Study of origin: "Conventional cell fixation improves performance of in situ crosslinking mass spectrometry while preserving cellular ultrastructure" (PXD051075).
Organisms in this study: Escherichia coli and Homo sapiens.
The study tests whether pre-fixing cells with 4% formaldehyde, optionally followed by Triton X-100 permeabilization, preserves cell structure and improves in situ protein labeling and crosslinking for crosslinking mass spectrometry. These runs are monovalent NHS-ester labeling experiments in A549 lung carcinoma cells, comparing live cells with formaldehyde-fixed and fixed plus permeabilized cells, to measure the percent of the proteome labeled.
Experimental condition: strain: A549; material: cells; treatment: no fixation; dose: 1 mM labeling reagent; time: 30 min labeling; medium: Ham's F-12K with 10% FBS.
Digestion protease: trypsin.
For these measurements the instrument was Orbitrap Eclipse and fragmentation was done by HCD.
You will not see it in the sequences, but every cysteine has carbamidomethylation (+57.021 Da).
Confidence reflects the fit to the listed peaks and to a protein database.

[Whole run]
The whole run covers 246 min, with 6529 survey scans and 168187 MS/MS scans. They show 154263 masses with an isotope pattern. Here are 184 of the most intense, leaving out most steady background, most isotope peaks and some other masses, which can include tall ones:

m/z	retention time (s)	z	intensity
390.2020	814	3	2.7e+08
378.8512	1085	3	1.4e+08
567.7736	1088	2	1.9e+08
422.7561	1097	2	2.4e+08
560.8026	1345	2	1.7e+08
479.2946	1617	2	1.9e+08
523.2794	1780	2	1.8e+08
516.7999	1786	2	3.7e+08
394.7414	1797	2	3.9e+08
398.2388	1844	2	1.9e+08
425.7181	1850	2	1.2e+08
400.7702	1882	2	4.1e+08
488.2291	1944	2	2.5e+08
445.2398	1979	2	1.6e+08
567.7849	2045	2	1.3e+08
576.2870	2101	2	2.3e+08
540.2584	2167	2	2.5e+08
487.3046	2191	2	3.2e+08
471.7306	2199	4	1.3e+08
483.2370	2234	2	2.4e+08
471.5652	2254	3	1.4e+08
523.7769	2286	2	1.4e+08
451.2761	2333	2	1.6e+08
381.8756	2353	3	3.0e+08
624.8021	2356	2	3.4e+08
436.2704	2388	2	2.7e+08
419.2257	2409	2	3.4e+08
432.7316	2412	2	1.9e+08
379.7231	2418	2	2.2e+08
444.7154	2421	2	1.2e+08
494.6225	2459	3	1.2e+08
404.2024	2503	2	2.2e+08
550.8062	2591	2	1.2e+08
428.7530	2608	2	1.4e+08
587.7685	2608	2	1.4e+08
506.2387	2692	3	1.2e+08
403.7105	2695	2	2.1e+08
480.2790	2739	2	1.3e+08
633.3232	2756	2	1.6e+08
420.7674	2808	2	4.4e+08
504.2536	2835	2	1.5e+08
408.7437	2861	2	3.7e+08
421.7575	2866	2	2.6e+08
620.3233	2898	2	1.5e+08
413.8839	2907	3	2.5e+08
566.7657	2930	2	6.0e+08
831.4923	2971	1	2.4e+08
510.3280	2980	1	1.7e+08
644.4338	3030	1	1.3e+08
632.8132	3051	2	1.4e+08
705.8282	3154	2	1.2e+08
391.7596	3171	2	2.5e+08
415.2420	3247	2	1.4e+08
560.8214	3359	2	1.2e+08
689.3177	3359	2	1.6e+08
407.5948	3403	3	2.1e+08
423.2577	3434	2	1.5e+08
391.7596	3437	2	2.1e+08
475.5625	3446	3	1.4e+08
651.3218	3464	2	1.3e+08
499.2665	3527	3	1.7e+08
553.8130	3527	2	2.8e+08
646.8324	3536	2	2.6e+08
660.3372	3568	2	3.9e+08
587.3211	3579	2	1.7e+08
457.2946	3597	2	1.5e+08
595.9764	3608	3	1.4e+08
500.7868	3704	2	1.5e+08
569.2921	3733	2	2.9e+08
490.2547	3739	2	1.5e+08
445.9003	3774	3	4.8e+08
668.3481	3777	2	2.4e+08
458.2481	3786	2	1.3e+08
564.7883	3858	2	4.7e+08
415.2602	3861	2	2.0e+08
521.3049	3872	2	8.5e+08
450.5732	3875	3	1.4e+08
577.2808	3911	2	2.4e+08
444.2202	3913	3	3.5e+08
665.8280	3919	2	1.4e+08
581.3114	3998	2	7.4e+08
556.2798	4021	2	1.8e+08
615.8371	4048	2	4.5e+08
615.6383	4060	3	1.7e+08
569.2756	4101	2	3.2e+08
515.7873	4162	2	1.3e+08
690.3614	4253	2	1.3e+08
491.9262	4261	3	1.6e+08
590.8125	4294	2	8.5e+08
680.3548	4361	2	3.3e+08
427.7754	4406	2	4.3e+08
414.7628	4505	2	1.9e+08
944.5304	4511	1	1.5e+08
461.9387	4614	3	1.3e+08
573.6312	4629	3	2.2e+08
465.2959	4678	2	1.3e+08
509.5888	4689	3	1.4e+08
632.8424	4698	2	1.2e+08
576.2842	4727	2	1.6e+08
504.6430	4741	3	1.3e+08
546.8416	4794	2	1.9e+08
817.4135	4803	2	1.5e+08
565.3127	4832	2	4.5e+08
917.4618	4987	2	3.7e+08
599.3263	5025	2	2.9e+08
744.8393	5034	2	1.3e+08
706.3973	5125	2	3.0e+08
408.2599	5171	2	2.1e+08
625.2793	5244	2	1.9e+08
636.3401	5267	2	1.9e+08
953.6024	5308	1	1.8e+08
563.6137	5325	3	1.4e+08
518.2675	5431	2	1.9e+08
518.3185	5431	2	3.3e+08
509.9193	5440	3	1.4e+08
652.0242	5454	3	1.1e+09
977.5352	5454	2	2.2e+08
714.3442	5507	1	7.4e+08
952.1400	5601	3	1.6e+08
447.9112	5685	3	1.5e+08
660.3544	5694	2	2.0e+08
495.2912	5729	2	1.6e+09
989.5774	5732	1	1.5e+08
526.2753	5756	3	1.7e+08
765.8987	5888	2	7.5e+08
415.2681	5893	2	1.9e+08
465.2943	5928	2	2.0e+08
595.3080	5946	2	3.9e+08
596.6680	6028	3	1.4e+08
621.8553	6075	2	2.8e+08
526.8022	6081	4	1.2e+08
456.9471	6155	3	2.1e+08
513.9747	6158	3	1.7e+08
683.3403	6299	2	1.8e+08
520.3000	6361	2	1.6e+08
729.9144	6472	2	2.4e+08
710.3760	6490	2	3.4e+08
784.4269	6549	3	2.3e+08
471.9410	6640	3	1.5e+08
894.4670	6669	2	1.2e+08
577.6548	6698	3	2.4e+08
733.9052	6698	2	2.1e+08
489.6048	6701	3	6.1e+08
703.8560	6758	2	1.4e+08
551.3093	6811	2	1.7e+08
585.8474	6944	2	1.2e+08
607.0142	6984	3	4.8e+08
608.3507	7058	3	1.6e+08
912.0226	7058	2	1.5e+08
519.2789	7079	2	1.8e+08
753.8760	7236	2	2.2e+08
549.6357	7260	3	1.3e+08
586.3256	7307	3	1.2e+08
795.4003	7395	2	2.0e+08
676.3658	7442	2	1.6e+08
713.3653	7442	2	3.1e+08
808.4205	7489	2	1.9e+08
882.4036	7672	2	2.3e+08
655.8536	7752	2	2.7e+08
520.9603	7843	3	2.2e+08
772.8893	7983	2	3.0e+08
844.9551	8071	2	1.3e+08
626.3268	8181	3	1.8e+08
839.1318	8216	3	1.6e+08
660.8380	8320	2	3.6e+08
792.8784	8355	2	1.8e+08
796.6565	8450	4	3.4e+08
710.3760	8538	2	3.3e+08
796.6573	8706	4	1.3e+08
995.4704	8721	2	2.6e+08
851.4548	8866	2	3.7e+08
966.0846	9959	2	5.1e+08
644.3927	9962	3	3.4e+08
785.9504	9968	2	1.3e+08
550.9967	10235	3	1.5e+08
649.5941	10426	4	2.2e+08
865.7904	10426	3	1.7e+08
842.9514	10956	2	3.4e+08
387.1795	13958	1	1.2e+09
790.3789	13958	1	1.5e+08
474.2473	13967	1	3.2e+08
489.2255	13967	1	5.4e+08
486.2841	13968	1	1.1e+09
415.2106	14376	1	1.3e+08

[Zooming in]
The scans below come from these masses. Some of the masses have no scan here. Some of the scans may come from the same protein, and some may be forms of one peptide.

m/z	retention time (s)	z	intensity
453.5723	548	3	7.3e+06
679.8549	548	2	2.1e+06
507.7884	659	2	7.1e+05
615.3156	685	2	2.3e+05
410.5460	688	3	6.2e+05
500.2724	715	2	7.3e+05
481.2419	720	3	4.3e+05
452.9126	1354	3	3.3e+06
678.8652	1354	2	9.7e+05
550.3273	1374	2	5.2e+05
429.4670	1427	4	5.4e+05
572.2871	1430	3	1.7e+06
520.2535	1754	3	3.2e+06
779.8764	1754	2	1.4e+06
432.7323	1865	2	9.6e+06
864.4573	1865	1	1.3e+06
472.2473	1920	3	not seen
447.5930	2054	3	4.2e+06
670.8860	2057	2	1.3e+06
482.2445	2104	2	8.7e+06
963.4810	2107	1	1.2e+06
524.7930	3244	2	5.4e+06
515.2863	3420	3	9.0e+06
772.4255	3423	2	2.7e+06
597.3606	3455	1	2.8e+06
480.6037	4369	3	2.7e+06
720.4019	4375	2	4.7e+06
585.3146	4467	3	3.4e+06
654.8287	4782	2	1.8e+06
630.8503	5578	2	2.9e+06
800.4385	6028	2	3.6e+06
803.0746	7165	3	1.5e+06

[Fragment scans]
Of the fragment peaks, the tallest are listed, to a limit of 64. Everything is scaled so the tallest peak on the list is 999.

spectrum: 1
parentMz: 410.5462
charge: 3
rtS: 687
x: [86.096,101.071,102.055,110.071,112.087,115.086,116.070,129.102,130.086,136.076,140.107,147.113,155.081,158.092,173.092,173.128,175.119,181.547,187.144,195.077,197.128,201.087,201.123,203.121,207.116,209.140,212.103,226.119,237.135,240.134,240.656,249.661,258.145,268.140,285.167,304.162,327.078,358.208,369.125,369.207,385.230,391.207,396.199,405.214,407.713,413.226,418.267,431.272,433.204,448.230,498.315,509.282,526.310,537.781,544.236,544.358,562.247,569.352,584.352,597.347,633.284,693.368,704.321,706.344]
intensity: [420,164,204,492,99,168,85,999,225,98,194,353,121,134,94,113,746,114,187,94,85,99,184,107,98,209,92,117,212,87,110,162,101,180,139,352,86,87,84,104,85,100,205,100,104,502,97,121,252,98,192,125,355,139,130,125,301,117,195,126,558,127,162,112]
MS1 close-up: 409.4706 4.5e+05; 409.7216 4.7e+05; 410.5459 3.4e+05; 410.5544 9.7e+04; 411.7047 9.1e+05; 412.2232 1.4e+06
Peptide call: QRQLAAEEER
Match probability: 99%
From: Plectin (PLEC, Q15149)
Fragment assignments:
86.096 imm L/I
101.071 a1
102.055 imm E
112.087 imm R-NH3
158.092 y1-NH3
173.092 int AE-CO
175.119 y1
201.087 int AE
207.116 b3²⁺
268.140 b2-NH3
285.167 b2
304.162 y2
385.230 a3
396.199 b3-NH3
413.226 b3
433.204 y3
498.315 a4
509.282 b4-NH3
526.310 b4
544.236 y4-H2O
562.247 y4
569.352 a5
597.347 b5
633.284 y5
704.321 y6

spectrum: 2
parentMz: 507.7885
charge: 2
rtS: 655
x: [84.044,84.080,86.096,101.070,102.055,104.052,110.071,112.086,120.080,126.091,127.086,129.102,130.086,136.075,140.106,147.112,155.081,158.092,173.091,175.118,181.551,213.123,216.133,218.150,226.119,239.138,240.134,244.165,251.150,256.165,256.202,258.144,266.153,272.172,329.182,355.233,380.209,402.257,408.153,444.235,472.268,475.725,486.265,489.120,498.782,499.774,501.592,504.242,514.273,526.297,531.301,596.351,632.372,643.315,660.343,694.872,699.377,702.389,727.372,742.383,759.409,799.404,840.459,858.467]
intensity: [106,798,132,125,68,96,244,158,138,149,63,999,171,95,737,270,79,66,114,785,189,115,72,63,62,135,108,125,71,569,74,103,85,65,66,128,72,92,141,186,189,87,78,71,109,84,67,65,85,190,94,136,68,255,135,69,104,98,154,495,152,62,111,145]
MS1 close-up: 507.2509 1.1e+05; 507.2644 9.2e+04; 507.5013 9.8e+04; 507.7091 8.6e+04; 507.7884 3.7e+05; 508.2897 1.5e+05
Peptide call: AK(prop)VEEARR
Match probability: 90%
From: Plectin (PLEC, Q15149)
Fragment assignments:
84.044 imm E-H2O
102.055 imm E
112.086 imm R-NH3
158.092 y1-NH3
175.118 y1
239.138 b2-NH3
256.165 b2
266.153 y4²⁺
355.233 b3
380.209 y6²⁺
402.257 y3
472.268 y7²⁺
498.782 precursor-H2O²⁺
514.273 y4-NH3
531.301 y4
643.315 y5-NH3
660.343 y5
742.383 y6-NH3
759.409 y6
840.459 b7

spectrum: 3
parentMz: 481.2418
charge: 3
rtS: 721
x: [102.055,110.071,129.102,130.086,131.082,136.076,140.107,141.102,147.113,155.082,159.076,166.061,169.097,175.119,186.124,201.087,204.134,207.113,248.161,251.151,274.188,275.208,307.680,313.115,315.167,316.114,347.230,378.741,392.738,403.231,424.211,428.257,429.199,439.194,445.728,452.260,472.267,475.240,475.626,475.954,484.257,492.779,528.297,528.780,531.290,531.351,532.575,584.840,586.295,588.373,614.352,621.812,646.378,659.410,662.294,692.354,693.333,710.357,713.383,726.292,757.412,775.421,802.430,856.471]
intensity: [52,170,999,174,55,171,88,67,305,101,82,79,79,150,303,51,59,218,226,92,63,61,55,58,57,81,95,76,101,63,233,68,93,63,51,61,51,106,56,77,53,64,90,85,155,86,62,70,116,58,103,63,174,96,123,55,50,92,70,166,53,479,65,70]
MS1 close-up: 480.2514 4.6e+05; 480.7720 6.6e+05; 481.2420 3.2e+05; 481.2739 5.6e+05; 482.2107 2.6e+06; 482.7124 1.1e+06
Peptide call: QAADAEMEK(prop)HKK
Match probability: 80%
Close rivals: none of these (prob. 20%)
From: Plectin (PLEC, Q15149), if the peptide is right
Fragment assignments:
102.055 imm E
110.071 imm H
129.102 y1-H2O
130.086 y1-NH3
147.113 y1
275.208 y2
439.194 b5-H2O
475.240 precursor-H2O³⁺
484.257 y7-H2O²⁺
528.780 y8²⁺
586.295 y9²⁺
621.812 y10²⁺
856.471 y6

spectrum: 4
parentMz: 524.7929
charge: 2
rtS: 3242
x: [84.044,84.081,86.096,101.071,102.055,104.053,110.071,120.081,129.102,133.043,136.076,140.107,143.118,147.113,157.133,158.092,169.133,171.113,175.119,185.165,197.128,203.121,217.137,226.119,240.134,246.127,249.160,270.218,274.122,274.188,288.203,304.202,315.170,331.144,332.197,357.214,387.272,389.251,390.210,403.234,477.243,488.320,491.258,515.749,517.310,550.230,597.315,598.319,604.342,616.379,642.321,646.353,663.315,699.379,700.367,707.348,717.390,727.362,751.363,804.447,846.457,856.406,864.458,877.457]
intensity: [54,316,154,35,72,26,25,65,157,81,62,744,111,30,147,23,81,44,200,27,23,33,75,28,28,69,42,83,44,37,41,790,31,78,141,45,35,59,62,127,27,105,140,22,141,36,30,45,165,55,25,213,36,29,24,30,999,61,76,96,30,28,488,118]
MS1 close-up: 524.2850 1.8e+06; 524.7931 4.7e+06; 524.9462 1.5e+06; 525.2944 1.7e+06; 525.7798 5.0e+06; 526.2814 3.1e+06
Peptide call: K(prop)FAEQTLR
Match probability: 85%
Close rivals: none of these (prob. 15%)
From: Plectin (PLEC, Q15149)
Fragment assignments:
84.044 imm E-H2O
86.096 imm L/I
101.071 imm Q
102.055 imm E
120.081 imm F
157.133 a1
158.092 y1-NH3
175.119 y1
288.203 y2
304.202 a2
315.170 b2-NH3
332.197 b2
389.251 y3
403.234 b3
517.310 y4
642.321 b5-H2O
646.353 y5
699.379 y6-H2O
700.367 y6-NH3
717.390 y6
864.458 y7

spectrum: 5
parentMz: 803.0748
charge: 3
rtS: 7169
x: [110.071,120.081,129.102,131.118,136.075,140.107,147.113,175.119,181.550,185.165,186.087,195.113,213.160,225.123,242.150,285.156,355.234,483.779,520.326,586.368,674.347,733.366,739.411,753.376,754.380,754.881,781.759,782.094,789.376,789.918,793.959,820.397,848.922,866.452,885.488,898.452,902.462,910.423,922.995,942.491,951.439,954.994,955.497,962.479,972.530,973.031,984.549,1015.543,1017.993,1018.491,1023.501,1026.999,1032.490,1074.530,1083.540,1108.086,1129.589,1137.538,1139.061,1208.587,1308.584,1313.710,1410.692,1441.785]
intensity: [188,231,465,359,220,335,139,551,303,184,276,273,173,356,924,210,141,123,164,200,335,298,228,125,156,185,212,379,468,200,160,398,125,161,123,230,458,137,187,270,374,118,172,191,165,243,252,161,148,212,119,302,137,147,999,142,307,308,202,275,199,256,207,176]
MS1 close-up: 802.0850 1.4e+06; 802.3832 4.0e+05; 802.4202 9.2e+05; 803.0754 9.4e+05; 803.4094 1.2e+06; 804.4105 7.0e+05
Peptide call: LQLEETDHQK(prop)NLLDEELQR
Match probability: 90%
From: Plectin (PLEC, Q15149)
Fragment assignments:
110.071 imm H
175.119 y1
225.123 b2-NH3
242.150 b2
355.234 b3
674.347 y5
753.376 b12²⁺
789.376 y6
789.918 y12²⁺
902.462 y7
962.479 y15²⁺
1015.543 y8
1017.993 y16-H2O²⁺
1018.491 y16-NH3²⁺
1026.999 y16²⁺
1074.530 y17-H2O²⁺
1083.540 y17²⁺
1129.589 y9
1139.061 y18-NH3²⁺
1313.710 y10
1441.785 y11

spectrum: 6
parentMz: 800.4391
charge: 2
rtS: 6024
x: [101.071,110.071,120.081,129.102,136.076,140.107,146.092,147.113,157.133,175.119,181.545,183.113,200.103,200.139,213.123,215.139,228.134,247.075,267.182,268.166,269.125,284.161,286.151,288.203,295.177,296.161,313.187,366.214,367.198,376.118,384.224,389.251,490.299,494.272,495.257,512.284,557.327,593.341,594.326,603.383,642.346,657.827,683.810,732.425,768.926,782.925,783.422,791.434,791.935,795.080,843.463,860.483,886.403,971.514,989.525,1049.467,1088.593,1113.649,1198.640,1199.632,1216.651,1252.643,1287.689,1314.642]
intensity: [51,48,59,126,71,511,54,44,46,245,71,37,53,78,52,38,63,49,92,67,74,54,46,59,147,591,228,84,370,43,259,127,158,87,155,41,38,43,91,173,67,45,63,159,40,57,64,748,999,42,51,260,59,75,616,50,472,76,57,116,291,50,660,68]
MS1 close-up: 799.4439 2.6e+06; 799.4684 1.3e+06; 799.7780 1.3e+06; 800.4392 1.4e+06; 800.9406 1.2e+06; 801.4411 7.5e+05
Peptide call: QK(prop)AQVEQELTTLR
Match probability: 90%
From: Plectin (PLEC, Q15149)
Fragment assignments:
101.071 a1
175.119 y1
200.103 int AQ
200.139 int QV-CO
215.139 int LT
228.134 int QV
288.203 y2
295.177 b2-H2O
296.161 b2-NH3
313.187 b2
366.214 b3-H2O
367.198 b3-NH3
384.224 b3
389.251 y3
490.299 y4
494.272 b4-H2O
512.284 b4
593.341 b5-H2O
594.326 b5-NH3
603.383 y5
732.425 y6
791.434 precursor-H2O²⁺
791.935 precursor-H2O²⁺+i
843.463 y7-NH3
860.483 y7
971.514 y8-H2O
989.525 y8
1088.593 y9
1198.640 y10-H2O
1199.632 y10-NH3
1216.651 y10
1287.689 y11

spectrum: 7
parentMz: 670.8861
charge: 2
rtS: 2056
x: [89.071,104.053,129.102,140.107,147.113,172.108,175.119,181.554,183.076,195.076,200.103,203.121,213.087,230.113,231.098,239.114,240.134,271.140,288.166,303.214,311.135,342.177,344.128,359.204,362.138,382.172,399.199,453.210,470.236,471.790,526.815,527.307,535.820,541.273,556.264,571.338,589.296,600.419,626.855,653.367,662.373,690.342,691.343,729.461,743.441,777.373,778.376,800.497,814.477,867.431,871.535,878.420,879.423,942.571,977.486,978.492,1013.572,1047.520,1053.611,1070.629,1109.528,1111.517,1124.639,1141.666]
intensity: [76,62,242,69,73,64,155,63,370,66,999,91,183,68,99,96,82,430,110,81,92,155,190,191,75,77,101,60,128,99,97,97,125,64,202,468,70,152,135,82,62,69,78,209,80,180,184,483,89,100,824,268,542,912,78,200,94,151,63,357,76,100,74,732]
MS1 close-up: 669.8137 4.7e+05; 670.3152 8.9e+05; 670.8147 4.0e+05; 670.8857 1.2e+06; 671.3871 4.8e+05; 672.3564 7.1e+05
Peptide call: AQAQAAAEK(prop)LRK
Match probability: 90%
From: Plectin (PLEC, Q15149)
Fragment assignments:
129.102 y1-H2O
147.113 y1
172.108 a2
183.076 b2-NH3
200.103 b2
271.140 b3
303.214 y2
342.177 int AQAA
382.172 b4-NH3
399.199 b4
453.210 b5-NH3
470.236 b5
471.790 y8²⁺
526.815 y9-H2O²⁺
527.307 y9-NH3²⁺
535.820 y9²⁺
541.273 b6
571.338 y10²⁺
600.419 y4
626.855 y11-NH3²⁺
662.373 precursor-NH3²⁺
729.461 y5
800.497 y6
871.535 y7
942.571 y8
1053.611 y9-NH3
1070.629 y9
1124.639 y10-NH3
1141.666 y10

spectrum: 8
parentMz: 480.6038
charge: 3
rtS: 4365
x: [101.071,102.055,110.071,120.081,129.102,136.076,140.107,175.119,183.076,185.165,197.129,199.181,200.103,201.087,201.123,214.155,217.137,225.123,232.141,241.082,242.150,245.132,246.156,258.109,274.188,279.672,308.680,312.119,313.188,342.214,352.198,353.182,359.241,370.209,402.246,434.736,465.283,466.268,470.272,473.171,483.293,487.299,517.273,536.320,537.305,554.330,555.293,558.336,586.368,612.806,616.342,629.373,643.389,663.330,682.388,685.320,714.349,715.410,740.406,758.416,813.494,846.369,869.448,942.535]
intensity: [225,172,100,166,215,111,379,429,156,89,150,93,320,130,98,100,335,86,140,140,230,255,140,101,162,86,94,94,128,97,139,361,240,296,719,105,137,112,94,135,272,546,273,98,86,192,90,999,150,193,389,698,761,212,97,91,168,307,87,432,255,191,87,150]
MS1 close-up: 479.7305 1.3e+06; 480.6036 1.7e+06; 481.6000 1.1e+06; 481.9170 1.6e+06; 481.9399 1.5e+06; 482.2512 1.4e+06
Peptide call: QLQLAQEAAQK(prop)R
Match probability: 90%
From: Plectin (PLEC, Q15149)
Fragment assignments:
101.071 a1
102.055 imm E
175.119 y1
183.076 int EA-H2O
200.103 int AQ
201.087 int EA
214.155 a2
225.123 b2-NH3
242.150 b2
258.109 int QE
279.672 y4²⁺
313.188 int QK(prop)
342.214 a3
352.198 b3-H2O
353.182 b3-NH3
359.241 y2
370.209 b3
434.736 y7-H2O²⁺
465.283 b4-H2O
466.268 b4-NH3
470.272 y3-NH3
483.293 b4
487.299 y3
536.320 b5-H2O
537.305 b5-NH3
554.330 b5
558.336 y4
629.373 y5
682.388 b6
740.406 y6-H2O
758.416 y6
869.448 y7-NH3

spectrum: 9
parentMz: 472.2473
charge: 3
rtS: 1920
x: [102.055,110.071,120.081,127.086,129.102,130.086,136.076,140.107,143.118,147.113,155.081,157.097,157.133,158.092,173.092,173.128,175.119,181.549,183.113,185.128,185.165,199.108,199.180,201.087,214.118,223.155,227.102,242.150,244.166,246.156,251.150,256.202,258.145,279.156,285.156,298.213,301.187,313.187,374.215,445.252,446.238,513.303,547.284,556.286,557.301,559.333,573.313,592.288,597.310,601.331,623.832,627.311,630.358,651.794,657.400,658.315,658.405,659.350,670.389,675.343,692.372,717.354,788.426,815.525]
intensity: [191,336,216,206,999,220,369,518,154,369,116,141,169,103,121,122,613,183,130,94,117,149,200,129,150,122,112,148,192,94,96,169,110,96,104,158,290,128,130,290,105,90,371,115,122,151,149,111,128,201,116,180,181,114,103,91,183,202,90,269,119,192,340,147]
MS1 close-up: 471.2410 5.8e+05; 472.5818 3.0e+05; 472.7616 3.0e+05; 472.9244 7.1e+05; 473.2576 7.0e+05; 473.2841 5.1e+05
Peptide call: LK(prop)QSAEEQAQAR
Match probability: 40%
Close rivals: none of these (prob. 60%)
From: Plectin (PLEC, Q15149), if the peptide is right
Fragment assignments:
102.055 imm E
158.092 y1-NH3
175.119 y1
246.156 y2
298.213 b2
374.215 y3
445.252 y4
513.303 b4
556.286 y5-NH3
573.313 y5

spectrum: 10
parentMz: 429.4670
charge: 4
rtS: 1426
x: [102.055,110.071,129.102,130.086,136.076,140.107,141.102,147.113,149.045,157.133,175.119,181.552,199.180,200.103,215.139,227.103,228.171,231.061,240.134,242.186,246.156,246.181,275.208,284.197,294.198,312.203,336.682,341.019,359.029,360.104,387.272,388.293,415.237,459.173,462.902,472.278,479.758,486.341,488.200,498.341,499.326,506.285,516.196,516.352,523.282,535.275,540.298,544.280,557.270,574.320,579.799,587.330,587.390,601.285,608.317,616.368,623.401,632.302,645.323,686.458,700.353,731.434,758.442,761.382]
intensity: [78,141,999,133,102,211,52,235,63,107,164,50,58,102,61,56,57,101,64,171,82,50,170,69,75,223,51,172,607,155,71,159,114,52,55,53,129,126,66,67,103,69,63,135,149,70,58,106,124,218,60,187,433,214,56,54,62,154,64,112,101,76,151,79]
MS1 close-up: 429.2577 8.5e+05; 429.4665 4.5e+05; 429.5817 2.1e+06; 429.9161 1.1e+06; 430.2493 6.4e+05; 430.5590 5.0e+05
Peptide call: RAAEEAEEARVQAER
Match probability: 90%
From: Plectin (PLEC, Q15149)
Fragment assignments:
102.055 imm E
175.119 y1
415.237 y7²⁺
479.758 y8²⁺
535.275 y9-H2O²⁺
544.280 y9²⁺
557.270 b5
579.799 y10²⁺
Probable co-eluting peptide: LKDDEVAQLKK [z=3] - y1 147.113, b2 242.186, y2 275.208, y3 388.293, y4 516.352, y5 587.390, b5 601.285, y6 686.458, b6 700.353

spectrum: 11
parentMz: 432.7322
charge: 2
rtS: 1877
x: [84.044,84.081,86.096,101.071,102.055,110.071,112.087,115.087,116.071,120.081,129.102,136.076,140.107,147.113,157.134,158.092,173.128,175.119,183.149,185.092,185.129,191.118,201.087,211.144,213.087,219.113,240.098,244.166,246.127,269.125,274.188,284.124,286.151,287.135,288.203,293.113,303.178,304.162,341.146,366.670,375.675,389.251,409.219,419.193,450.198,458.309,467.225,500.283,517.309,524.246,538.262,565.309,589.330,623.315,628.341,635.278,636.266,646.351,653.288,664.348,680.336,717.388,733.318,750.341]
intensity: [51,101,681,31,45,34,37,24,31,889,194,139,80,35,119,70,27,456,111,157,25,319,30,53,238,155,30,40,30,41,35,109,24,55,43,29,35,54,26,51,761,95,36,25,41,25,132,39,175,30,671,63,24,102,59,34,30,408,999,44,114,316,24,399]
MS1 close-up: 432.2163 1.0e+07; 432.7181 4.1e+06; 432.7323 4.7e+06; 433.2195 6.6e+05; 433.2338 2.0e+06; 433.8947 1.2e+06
Relative to scan 4, the neutral mass is about 184.12 Da lighter. The peaks in common include scan 4's y1, y2, y3, y4, y5 and y6. Moved by the same mass: that scan's b3 to 219.113 (b2 here).
Peptide call: FAEQTLR
Match probability: 99%
From: Plectin (PLEC, Q15149)
Fragment assignments:
84.044 imm E-H2O
86.096 imm L/I
101.071 imm Q
102.055 imm E
112.087 imm R-NH3
120.081 imm F
158.092 y1-NH3
175.119 y1
191.118 a2
219.113 b2
288.203 y2
389.251 y3
500.283 y4-NH3
517.309 y4
628.341 y5-H2O
646.351 y5
717.388 y6

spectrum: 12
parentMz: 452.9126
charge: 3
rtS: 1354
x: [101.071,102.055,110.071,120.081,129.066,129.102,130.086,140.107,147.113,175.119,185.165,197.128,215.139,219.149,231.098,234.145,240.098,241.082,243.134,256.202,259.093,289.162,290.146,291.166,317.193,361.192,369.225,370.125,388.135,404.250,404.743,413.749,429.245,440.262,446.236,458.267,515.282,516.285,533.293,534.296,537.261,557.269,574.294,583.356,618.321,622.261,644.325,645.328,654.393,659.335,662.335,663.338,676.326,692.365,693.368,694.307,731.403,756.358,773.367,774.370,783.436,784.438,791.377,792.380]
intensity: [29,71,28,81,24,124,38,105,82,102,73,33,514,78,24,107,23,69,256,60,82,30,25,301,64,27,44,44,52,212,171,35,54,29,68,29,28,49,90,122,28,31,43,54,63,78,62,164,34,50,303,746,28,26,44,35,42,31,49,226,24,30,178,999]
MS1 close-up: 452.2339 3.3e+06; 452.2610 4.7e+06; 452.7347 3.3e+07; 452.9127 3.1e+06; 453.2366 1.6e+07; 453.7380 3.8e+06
Peptide call: LRK(prop)EAEQEAAR
Match probability: 35%
Close rivals: none of these (prob. 65%)
From: Plectin (PLEC, Q15149), if the peptide is right
Fragment assignments:
101.071 imm Q
102.055 imm E
175.119 y1
219.149 b3-NH3²⁺
317.193 y3
446.236 y4
557.269 y5-NH3
574.294 y5
583.356 b4
654.393 b5
756.358 y7-H2O
774.370 y7
783.436 b6

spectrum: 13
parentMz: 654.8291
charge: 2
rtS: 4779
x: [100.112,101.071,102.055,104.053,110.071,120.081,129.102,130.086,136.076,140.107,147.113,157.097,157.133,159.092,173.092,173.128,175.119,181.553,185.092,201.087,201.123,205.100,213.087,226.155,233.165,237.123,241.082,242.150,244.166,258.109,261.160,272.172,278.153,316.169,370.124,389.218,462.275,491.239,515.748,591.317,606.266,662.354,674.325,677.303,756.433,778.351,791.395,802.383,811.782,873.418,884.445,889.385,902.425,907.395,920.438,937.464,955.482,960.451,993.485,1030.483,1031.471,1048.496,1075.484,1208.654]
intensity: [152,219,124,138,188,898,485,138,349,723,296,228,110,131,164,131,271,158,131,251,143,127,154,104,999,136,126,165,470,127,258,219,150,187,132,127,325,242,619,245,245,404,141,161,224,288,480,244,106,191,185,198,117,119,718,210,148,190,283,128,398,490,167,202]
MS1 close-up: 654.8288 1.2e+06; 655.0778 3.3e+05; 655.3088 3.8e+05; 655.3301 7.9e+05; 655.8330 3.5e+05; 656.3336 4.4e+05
Peptide call: FLQEEAEK(prop)MK
Match probability: 90%
From: Plectin (PLEC, Q15149)
Fragment assignments:
101.071 imm Q
102.055 imm E
104.053 imm M
120.081 imm F
129.102 y1-H2O
130.086 y1-NH3
147.113 y1
173.092 int EA-CO
201.087 int EA
233.165 a2
242.150 int LQ
258.109 int QE
261.160 b2
278.153 y2
316.169 int K(prop)M
389.218 b3
462.275 y3
515.748 y8-H2O²⁺
591.317 y4
662.354 y5
791.395 y6
902.425 y7-H2O
920.438 y7
1030.483 y8-H2O
1031.471 y8-NH3
1048.496 y8

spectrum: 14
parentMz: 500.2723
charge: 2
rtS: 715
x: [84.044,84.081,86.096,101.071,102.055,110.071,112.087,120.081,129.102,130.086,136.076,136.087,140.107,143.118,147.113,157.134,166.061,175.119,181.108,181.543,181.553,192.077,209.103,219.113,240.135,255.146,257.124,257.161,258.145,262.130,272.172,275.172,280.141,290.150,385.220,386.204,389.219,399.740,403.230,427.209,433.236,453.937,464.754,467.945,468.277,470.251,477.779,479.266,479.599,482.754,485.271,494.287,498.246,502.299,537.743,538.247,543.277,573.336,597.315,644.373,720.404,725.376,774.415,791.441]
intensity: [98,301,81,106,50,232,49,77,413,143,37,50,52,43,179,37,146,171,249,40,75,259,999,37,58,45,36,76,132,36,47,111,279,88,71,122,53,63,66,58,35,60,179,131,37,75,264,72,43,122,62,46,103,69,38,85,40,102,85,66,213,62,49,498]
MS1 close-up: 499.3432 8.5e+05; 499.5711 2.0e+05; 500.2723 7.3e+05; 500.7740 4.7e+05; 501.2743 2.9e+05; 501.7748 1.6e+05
Peptide call: AHAFAVQQK
Match probability: 99%
From: Plectin (PLEC, Q15149)
Fragment assignments:
84.044 imm Q-NH3
84.081 imm K-NH3
101.071 imm Q
110.071 imm H
120.081 imm F
129.102 y1-H2O
130.086 y1-NH3
147.113 y1
181.108 a2
209.103 b2
219.113 int AF
257.124 int QQ
257.161 y2-H2O
258.145 y2-NH3
262.130 b3-H2O
275.172 y2
280.141 b3
290.150 int AFA
385.220 y3-H2O
386.204 y3-NH3
389.219 int AFAV
403.230 y3
427.209 b4
464.754 y8²⁺
470.251 a5
485.271 y4-NH3
498.246 b5
502.299 y4
573.336 y5
597.315 b6
720.404 y6
725.376 b7
774.415 y7-NH3
791.441 y7

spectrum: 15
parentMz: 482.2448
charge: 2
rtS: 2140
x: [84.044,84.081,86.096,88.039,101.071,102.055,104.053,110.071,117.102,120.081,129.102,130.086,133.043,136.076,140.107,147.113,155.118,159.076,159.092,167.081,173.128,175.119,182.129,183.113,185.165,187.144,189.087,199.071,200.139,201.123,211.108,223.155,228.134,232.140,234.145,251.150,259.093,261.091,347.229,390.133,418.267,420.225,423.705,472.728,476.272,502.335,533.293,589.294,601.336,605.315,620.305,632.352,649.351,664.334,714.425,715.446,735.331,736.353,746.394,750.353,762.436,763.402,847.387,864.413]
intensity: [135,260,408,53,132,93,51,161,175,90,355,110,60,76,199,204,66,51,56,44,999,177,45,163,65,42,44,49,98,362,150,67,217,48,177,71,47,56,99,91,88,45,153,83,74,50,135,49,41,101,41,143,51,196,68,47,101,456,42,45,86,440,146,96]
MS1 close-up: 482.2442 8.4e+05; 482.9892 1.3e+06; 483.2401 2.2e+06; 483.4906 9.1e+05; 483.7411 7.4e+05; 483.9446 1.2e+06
Peptide call: VQMEELSK
Match probability: 99%
From: Plectin (PLEC, Q15149)
Fragment assignments:
84.044 imm E-H2O
84.081 imm K-NH3
86.096 imm L/I
101.071 imm Q
102.055 imm E
104.053 imm M
129.102 y1-H2O
130.086 y1-NH3
147.113 y1
200.139 a2
211.108 b2-NH3
228.134 b2
234.145 y2
347.229 y3
390.133 int MEE
423.705 y7-H2O²⁺
476.272 y4
605.315 y5
736.353 y6
847.387 y7-NH3
864.413 y7

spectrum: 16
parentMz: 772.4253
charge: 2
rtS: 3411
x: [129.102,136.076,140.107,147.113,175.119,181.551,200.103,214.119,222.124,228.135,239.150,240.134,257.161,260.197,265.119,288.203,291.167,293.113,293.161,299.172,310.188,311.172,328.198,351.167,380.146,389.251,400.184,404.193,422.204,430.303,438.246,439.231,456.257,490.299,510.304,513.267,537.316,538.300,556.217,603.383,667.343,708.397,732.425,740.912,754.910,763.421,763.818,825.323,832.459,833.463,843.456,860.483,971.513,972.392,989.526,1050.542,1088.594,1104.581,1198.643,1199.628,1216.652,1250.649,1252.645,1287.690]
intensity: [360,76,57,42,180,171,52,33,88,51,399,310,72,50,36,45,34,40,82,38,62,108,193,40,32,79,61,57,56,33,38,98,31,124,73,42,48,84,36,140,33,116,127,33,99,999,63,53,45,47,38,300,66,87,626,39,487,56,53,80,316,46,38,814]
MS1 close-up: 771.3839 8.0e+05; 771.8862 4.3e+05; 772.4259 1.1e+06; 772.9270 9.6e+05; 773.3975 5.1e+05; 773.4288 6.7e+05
Against scan 6, the neutral mass is about 56.03 Da lighter. The peaks in common include that scan's y4, y5, y6, y7, y8, y9, y10 and y11. Moved by the same mass: scan 6's b2 to 257.161, b3 to 328.198, b4 to 456.257.
Peptide call: QKAQVEQELTTLR
Match probability: 99%
From: Plectin (PLEC, Q15149)
Fragment assignments:
175.119 y1
200.103 int AQ
228.135 int QV
239.150 b2-H2O
240.134 b2-NH3
257.161 b2
288.203 y2
299.172 int AQV
310.188 b3-H2O
311.172 b3-NH3
328.198 b3
389.251 y3
438.246 b4-H2O
439.231 b4-NH3
456.257 b4
490.299 y4
537.316 b5-H2O
538.300 b5-NH3
603.383 y5
667.343 b6-NH3
708.397 y12²⁺
732.425 y6
763.421 precursor-H2O²⁺
843.456 y7-NH3
860.483 y7
971.513 y8-H2O
989.526 y8
1088.594 y9
1198.643 y10-H2O
1199.628 y10-NH3
1216.652 y10
1287.690 y11

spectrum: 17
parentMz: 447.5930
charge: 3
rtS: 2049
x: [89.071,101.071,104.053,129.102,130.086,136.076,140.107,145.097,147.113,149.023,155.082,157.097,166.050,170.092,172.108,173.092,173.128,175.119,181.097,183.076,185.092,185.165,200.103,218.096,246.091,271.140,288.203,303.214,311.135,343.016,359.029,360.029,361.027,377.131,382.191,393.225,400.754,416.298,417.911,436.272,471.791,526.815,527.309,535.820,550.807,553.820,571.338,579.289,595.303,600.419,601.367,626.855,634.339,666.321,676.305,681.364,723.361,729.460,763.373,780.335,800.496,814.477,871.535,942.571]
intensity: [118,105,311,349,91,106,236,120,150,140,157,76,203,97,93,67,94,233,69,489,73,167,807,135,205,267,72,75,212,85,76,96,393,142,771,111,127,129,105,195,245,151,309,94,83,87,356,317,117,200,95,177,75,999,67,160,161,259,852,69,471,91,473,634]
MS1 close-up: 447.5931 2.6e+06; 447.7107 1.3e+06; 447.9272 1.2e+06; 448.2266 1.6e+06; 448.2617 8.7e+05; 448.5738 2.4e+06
Same neutral mass as scan 7, at another charge and at about the same time. The peaks in common include scan 7's y4, y5, y6, y7, y8, y8²⁺, y9²⁺ and y10²⁺.
Peptide call: AQAQAAAEK(prop)LRK
Match probability: 90%
From: Plectin (PLEC, Q15149)
Fragment assignments:
101.071 imm Q
129.102 y1-H2O
130.086 y1-NH3
147.113 y1
172.108 a2
183.076 b2-NH3
200.103 b2
271.140 b3
303.214 y2
400.754 y6²⁺
416.298 y3
436.272 y7²⁺
471.791 y8²⁺
526.815 y9-H2O²⁺
527.309 y9-NH3²⁺
535.820 y9²⁺
571.338 y10²⁺
600.419 y4
626.855 y11-NH3²⁺
729.460 y5
800.496 y6
871.535 y7
942.571 y8

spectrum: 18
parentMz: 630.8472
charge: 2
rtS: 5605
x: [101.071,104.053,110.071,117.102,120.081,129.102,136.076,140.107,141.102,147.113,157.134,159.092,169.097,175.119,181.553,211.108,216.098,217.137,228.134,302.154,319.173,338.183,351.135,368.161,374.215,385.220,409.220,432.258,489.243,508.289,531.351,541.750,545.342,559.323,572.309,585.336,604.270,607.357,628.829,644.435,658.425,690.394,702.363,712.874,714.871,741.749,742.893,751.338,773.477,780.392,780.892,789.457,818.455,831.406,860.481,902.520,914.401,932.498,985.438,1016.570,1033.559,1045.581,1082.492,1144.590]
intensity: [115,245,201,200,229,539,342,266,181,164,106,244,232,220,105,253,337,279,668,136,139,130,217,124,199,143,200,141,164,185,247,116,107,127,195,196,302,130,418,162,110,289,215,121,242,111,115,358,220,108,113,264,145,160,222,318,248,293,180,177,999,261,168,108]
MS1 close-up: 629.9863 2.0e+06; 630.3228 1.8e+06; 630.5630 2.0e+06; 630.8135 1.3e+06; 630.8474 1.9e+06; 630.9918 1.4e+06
Relative to scan 15, this peptide measures about 297.20 Da heavier. The peaks in common include that scan's b2 and y1. Shifted by that mass: scan 15's y2 to 531.351 (y4 here), y3 to 644.435 (y5 here), y4 to 773.477 (y6 here), y5 to 902.520 (y7 here), y6 to 1033.559 (y8 here).
Peptide call: VQMEELSK(prop)LK
Match probability: 90%
From: Plectin (PLEC, Q15149)
Fragment assignments:
101.071 imm Q
104.053 imm M
129.102 y1-H2O
147.113 y1
211.108 b2-NH3
228.134 b2
531.351 y4
572.309 y9-H2O²⁺
644.435 y5
773.477 y6
902.520 y7
1033.559 y8
1144.590 y9-NH3

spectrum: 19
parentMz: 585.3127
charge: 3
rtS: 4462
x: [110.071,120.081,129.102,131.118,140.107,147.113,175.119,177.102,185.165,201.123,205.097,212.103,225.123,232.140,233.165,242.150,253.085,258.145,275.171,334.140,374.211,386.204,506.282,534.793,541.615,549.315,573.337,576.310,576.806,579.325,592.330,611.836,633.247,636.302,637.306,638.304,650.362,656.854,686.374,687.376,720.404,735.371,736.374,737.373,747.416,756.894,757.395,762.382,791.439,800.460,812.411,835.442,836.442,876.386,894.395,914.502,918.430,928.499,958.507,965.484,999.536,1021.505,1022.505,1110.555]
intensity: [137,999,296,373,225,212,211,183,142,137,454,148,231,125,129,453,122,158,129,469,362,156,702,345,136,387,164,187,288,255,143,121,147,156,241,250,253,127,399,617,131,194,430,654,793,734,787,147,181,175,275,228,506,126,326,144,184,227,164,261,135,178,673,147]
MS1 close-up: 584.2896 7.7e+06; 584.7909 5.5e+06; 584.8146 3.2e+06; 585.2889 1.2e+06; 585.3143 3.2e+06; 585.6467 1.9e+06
Relative to scan 14, the neutral mass is about 754.39 Da heavier. The peaks in common include scan 14's y1, y2, y5, y6 and y7.
Peptide call: LQAEEK(prop)AHAFAVQQK
Match probability: 90%
From: Plectin (PLEC, Q15149)
Fragment assignments:
110.071 imm H
120.081 imm F
129.102 y1-H2O
147.113 y1
225.123 b2-NH3
242.150 b2
258.145 y2-NH3
275.171 y2
386.204 y3-NH3
573.337 y5
592.330 y10²⁺
656.854 y11²⁺
720.404 y6
756.894 y13²⁺
757.395 y13²⁺+i
791.439 y7
812.411 y14-NH3²⁺
928.499 y8
999.536 y9

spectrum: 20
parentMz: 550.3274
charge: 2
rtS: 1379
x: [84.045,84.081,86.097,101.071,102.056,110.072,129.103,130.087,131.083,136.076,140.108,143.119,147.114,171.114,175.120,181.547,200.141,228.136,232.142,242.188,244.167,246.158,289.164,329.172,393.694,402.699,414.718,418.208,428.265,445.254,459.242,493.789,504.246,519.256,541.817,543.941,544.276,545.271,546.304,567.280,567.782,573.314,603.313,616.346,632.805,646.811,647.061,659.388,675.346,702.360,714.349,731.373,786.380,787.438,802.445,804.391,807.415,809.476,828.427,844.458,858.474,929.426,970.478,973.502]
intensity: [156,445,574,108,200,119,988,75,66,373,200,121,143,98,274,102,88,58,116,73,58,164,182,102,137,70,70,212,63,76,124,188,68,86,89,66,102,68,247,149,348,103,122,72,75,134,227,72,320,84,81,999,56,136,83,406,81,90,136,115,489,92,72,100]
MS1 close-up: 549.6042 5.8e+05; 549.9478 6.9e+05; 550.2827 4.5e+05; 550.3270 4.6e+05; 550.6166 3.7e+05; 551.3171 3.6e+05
Peptide call: LKAK(prop)VEEAR
Match probability: 90%
From: Plectin (PLEC, Q15149)
Fragment assignments:
84.045 imm E-H2O
84.081 imm K-NH3
86.097 imm L/I
102.056 imm E
175.120 y1
242.188 b2
246.158 y2
493.789 y8²⁺
504.246 y4
541.817 precursor-NH3²⁺
603.313 y5
787.438 y6
858.474 y7

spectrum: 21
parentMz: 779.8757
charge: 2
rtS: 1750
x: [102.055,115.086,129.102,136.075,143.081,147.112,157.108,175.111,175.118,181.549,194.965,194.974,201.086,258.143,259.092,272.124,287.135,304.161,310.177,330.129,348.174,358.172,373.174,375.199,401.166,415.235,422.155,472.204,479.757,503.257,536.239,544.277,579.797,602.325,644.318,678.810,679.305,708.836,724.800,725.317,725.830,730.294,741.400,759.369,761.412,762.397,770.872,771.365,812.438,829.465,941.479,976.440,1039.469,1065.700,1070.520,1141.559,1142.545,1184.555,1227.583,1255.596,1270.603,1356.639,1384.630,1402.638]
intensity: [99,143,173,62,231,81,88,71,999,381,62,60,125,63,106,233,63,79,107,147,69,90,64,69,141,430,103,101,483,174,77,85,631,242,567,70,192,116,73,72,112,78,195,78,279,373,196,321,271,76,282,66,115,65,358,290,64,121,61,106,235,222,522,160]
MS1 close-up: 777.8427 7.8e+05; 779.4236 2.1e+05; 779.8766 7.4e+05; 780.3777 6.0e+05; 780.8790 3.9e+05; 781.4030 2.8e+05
Compared with scan 10, this peptide measures about 156.10 Da lighter. Shared peaks include that scan's y1, y7²⁺, y8²⁺, y9²⁺ and y10²⁺. Moved by the same mass: scan 10's b5 to 401.166 (b4 here).
Peptide call: AAEEAEEARVQAER
Match probability: 99%
From: Plectin (PLEC, Q15149)
Fragment assignments:
102.055 imm E
115.086 a2
143.081 b2
157.108 y1-H2O
175.118 y1
201.086 int AE
259.092 int EE
272.124 b3
287.135 y2-NH3
304.161 y2
330.129 int AEE
358.172 y3-NH3
373.174 a4
375.199 y3
401.166 b4
415.235 y7²⁺
472.204 b5
479.757 y8²⁺
503.257 y4
544.277 y9²⁺
579.797 y10²⁺
602.325 y5
644.318 y11²⁺
708.836 y12²⁺
730.294 b7
741.400 y6-NH3
770.872 precursor-H2O²⁺
771.365 precursor-NH3²⁺
812.438 y7-NH3
829.465 y7
941.479 y8-NH3
1039.469 b10-NH3
1070.520 y9-NH3
1141.559 y10-NH3
1184.555 b11
1255.596 b12
1270.603 y11-NH3
1356.639 a13
1384.630 b13

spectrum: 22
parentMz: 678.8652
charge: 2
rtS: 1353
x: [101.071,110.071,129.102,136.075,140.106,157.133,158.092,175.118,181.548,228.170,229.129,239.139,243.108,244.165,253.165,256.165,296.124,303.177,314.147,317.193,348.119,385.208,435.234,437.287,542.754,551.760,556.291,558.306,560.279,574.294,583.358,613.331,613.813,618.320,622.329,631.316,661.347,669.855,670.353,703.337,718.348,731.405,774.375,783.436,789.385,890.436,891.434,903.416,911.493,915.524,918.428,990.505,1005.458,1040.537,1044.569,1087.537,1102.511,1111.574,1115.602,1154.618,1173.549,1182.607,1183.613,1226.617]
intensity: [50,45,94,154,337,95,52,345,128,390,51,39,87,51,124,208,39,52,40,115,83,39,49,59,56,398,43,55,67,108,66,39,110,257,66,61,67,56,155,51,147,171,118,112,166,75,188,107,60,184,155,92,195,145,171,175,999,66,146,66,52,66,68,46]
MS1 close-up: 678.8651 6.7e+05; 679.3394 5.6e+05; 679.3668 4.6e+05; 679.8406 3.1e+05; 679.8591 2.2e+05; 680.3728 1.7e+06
Peptide call: LRK(prop)EAEQEAAR
Match probability: 90%
From: Plectin (PLEC, Q15149)
Fragment assignments:
101.071 imm Q
158.092 y1-NH3
175.118 y1
229.129 y2-NH3
253.165 b2-NH3
317.193 y3
385.208 int K(prop)EA
437.287 b3-NH3
556.291 b9²⁺
574.294 y5
583.358 b4
613.813 y10-NH3²⁺
622.329 y10²⁺
669.855 precursor-H2O²⁺
670.353 precursor-NH3²⁺
703.337 y6
774.375 y7
783.436 b6
903.416 y8
911.493 b7
1040.537 b8
1087.537 y9
1111.574 b9
1154.618 a10
1182.607 b10
1183.613 b10+i
1226.617 y10-NH3

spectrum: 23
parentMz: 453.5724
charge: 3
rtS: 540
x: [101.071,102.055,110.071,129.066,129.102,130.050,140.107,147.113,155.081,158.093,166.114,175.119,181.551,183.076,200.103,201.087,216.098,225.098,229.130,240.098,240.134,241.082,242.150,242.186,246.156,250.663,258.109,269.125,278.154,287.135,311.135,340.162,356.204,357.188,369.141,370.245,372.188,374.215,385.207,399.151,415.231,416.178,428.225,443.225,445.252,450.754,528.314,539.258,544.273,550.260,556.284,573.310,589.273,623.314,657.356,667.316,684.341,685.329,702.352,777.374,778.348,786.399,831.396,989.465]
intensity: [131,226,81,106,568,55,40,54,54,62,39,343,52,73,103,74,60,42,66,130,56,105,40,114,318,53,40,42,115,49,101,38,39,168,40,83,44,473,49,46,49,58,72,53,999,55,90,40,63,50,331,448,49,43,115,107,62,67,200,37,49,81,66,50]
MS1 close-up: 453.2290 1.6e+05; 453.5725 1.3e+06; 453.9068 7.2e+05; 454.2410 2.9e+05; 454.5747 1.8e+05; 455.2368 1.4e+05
Peptide call: LKQSAEEQAQAR
Match probability: 99%
From: Plectin (PLEC, Q15149)
Fragment assignments:
101.071 imm Q
102.055 imm E
158.093 y1-NH3
175.119 y1
183.076 int AE-H2O
200.103 int QA
201.087 int AE
216.098 int QS
229.130 y2-NH3
240.098 int EQ-H2O
242.186 b2
246.156 y2
258.109 int EQ
269.125 int QSA-H2O
287.135 int QSA
356.204 y3-H2O
357.188 y3-NH3
370.245 b3
374.215 y3
415.231 int KQSA
416.178 int QSAE
428.225 y4-NH3
445.252 y4
528.314 b5
550.260 y10-H2O²⁺
556.284 y5-NH3
573.310 y5
623.314 y11²⁺
657.356 b6
684.341 y6-H2O
685.329 y6-NH3
702.352 y6
786.399 b7
831.396 y7
989.465 y9

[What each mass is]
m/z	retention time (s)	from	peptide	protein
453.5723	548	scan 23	LKQSAEEQAQAR	PLEC
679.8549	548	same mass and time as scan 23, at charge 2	LKQSAEEQAQAR	PLEC
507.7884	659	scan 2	AK(prop)VEEARR	PLEC
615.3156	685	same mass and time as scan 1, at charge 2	QRQLAAEEER	PLEC
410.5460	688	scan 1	QRQLAAEEER	PLEC
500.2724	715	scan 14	AHAFAVQQK	PLEC
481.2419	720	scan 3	QAADAEMEK(prop)HKK (uncertain)	PLEC, if the peptide is right
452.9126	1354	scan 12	LRK(prop)EAEQEAAR (only a guess)	PLEC, if the peptide is right
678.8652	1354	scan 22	LRK(prop)EAEQEAAR	PLEC
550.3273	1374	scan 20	LKAK(prop)VEEAR	PLEC
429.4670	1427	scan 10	RAAEEAEEARVQAER	PLEC
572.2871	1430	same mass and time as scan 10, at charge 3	RAAEEAEEARVQAER	PLEC
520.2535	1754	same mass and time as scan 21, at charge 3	AAEEAEEARVQAER	PLEC
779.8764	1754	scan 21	AAEEAEEARVQAER	PLEC
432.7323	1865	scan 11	FAEQTLR	PLEC
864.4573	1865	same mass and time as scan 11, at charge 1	FAEQTLR	PLEC
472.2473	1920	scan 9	LK(prop)QSAEEQAQAR (only a guess)	PLEC, if the peptide is right
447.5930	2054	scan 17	AQAQAAAEK(prop)LRK	PLEC
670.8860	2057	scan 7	AQAQAAAEK(prop)LRK	PLEC
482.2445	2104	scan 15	VQMEELSK	PLEC
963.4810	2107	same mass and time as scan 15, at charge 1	VQMEELSK	PLEC
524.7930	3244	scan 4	K(prop)FAEQTLR	PLEC
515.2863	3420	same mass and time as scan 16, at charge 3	QKAQVEQELTTLR	PLEC
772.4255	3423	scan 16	QKAQVEQELTTLR	PLEC
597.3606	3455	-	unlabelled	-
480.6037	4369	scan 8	QLQLAQEAAQK(prop)R	PLEC
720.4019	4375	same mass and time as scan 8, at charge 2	QLQLAQEAAQK(prop)R	PLEC
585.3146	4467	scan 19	LQAEEK(prop)AHAFAVQQK	PLEC
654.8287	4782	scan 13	FLQEEAEK(prop)MK	PLEC
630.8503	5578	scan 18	VQMEELSK(prop)LK	PLEC
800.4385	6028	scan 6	QK(prop)AQVEQELTTLR	PLEC
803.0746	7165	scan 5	LQLEETDHQK(prop)NLLDEELQR	PLEC

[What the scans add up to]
- Scans 1, 2, 4, 5, 6, 7, 8, 10, 11, 13, 14, 15, 16, 17, 18, 19, 20, 21, 22 and 23: 18 peptides of Plectin (PLEC, Q15149). These scans cover residues 2109-2118, 2151-2160, 2172-2198, 2225-2239, 2254-2285, 2309-2348, 2372-2381 and 2402-2411 of its 4684 residues. Scans 3, 9 and 12 may belong here too.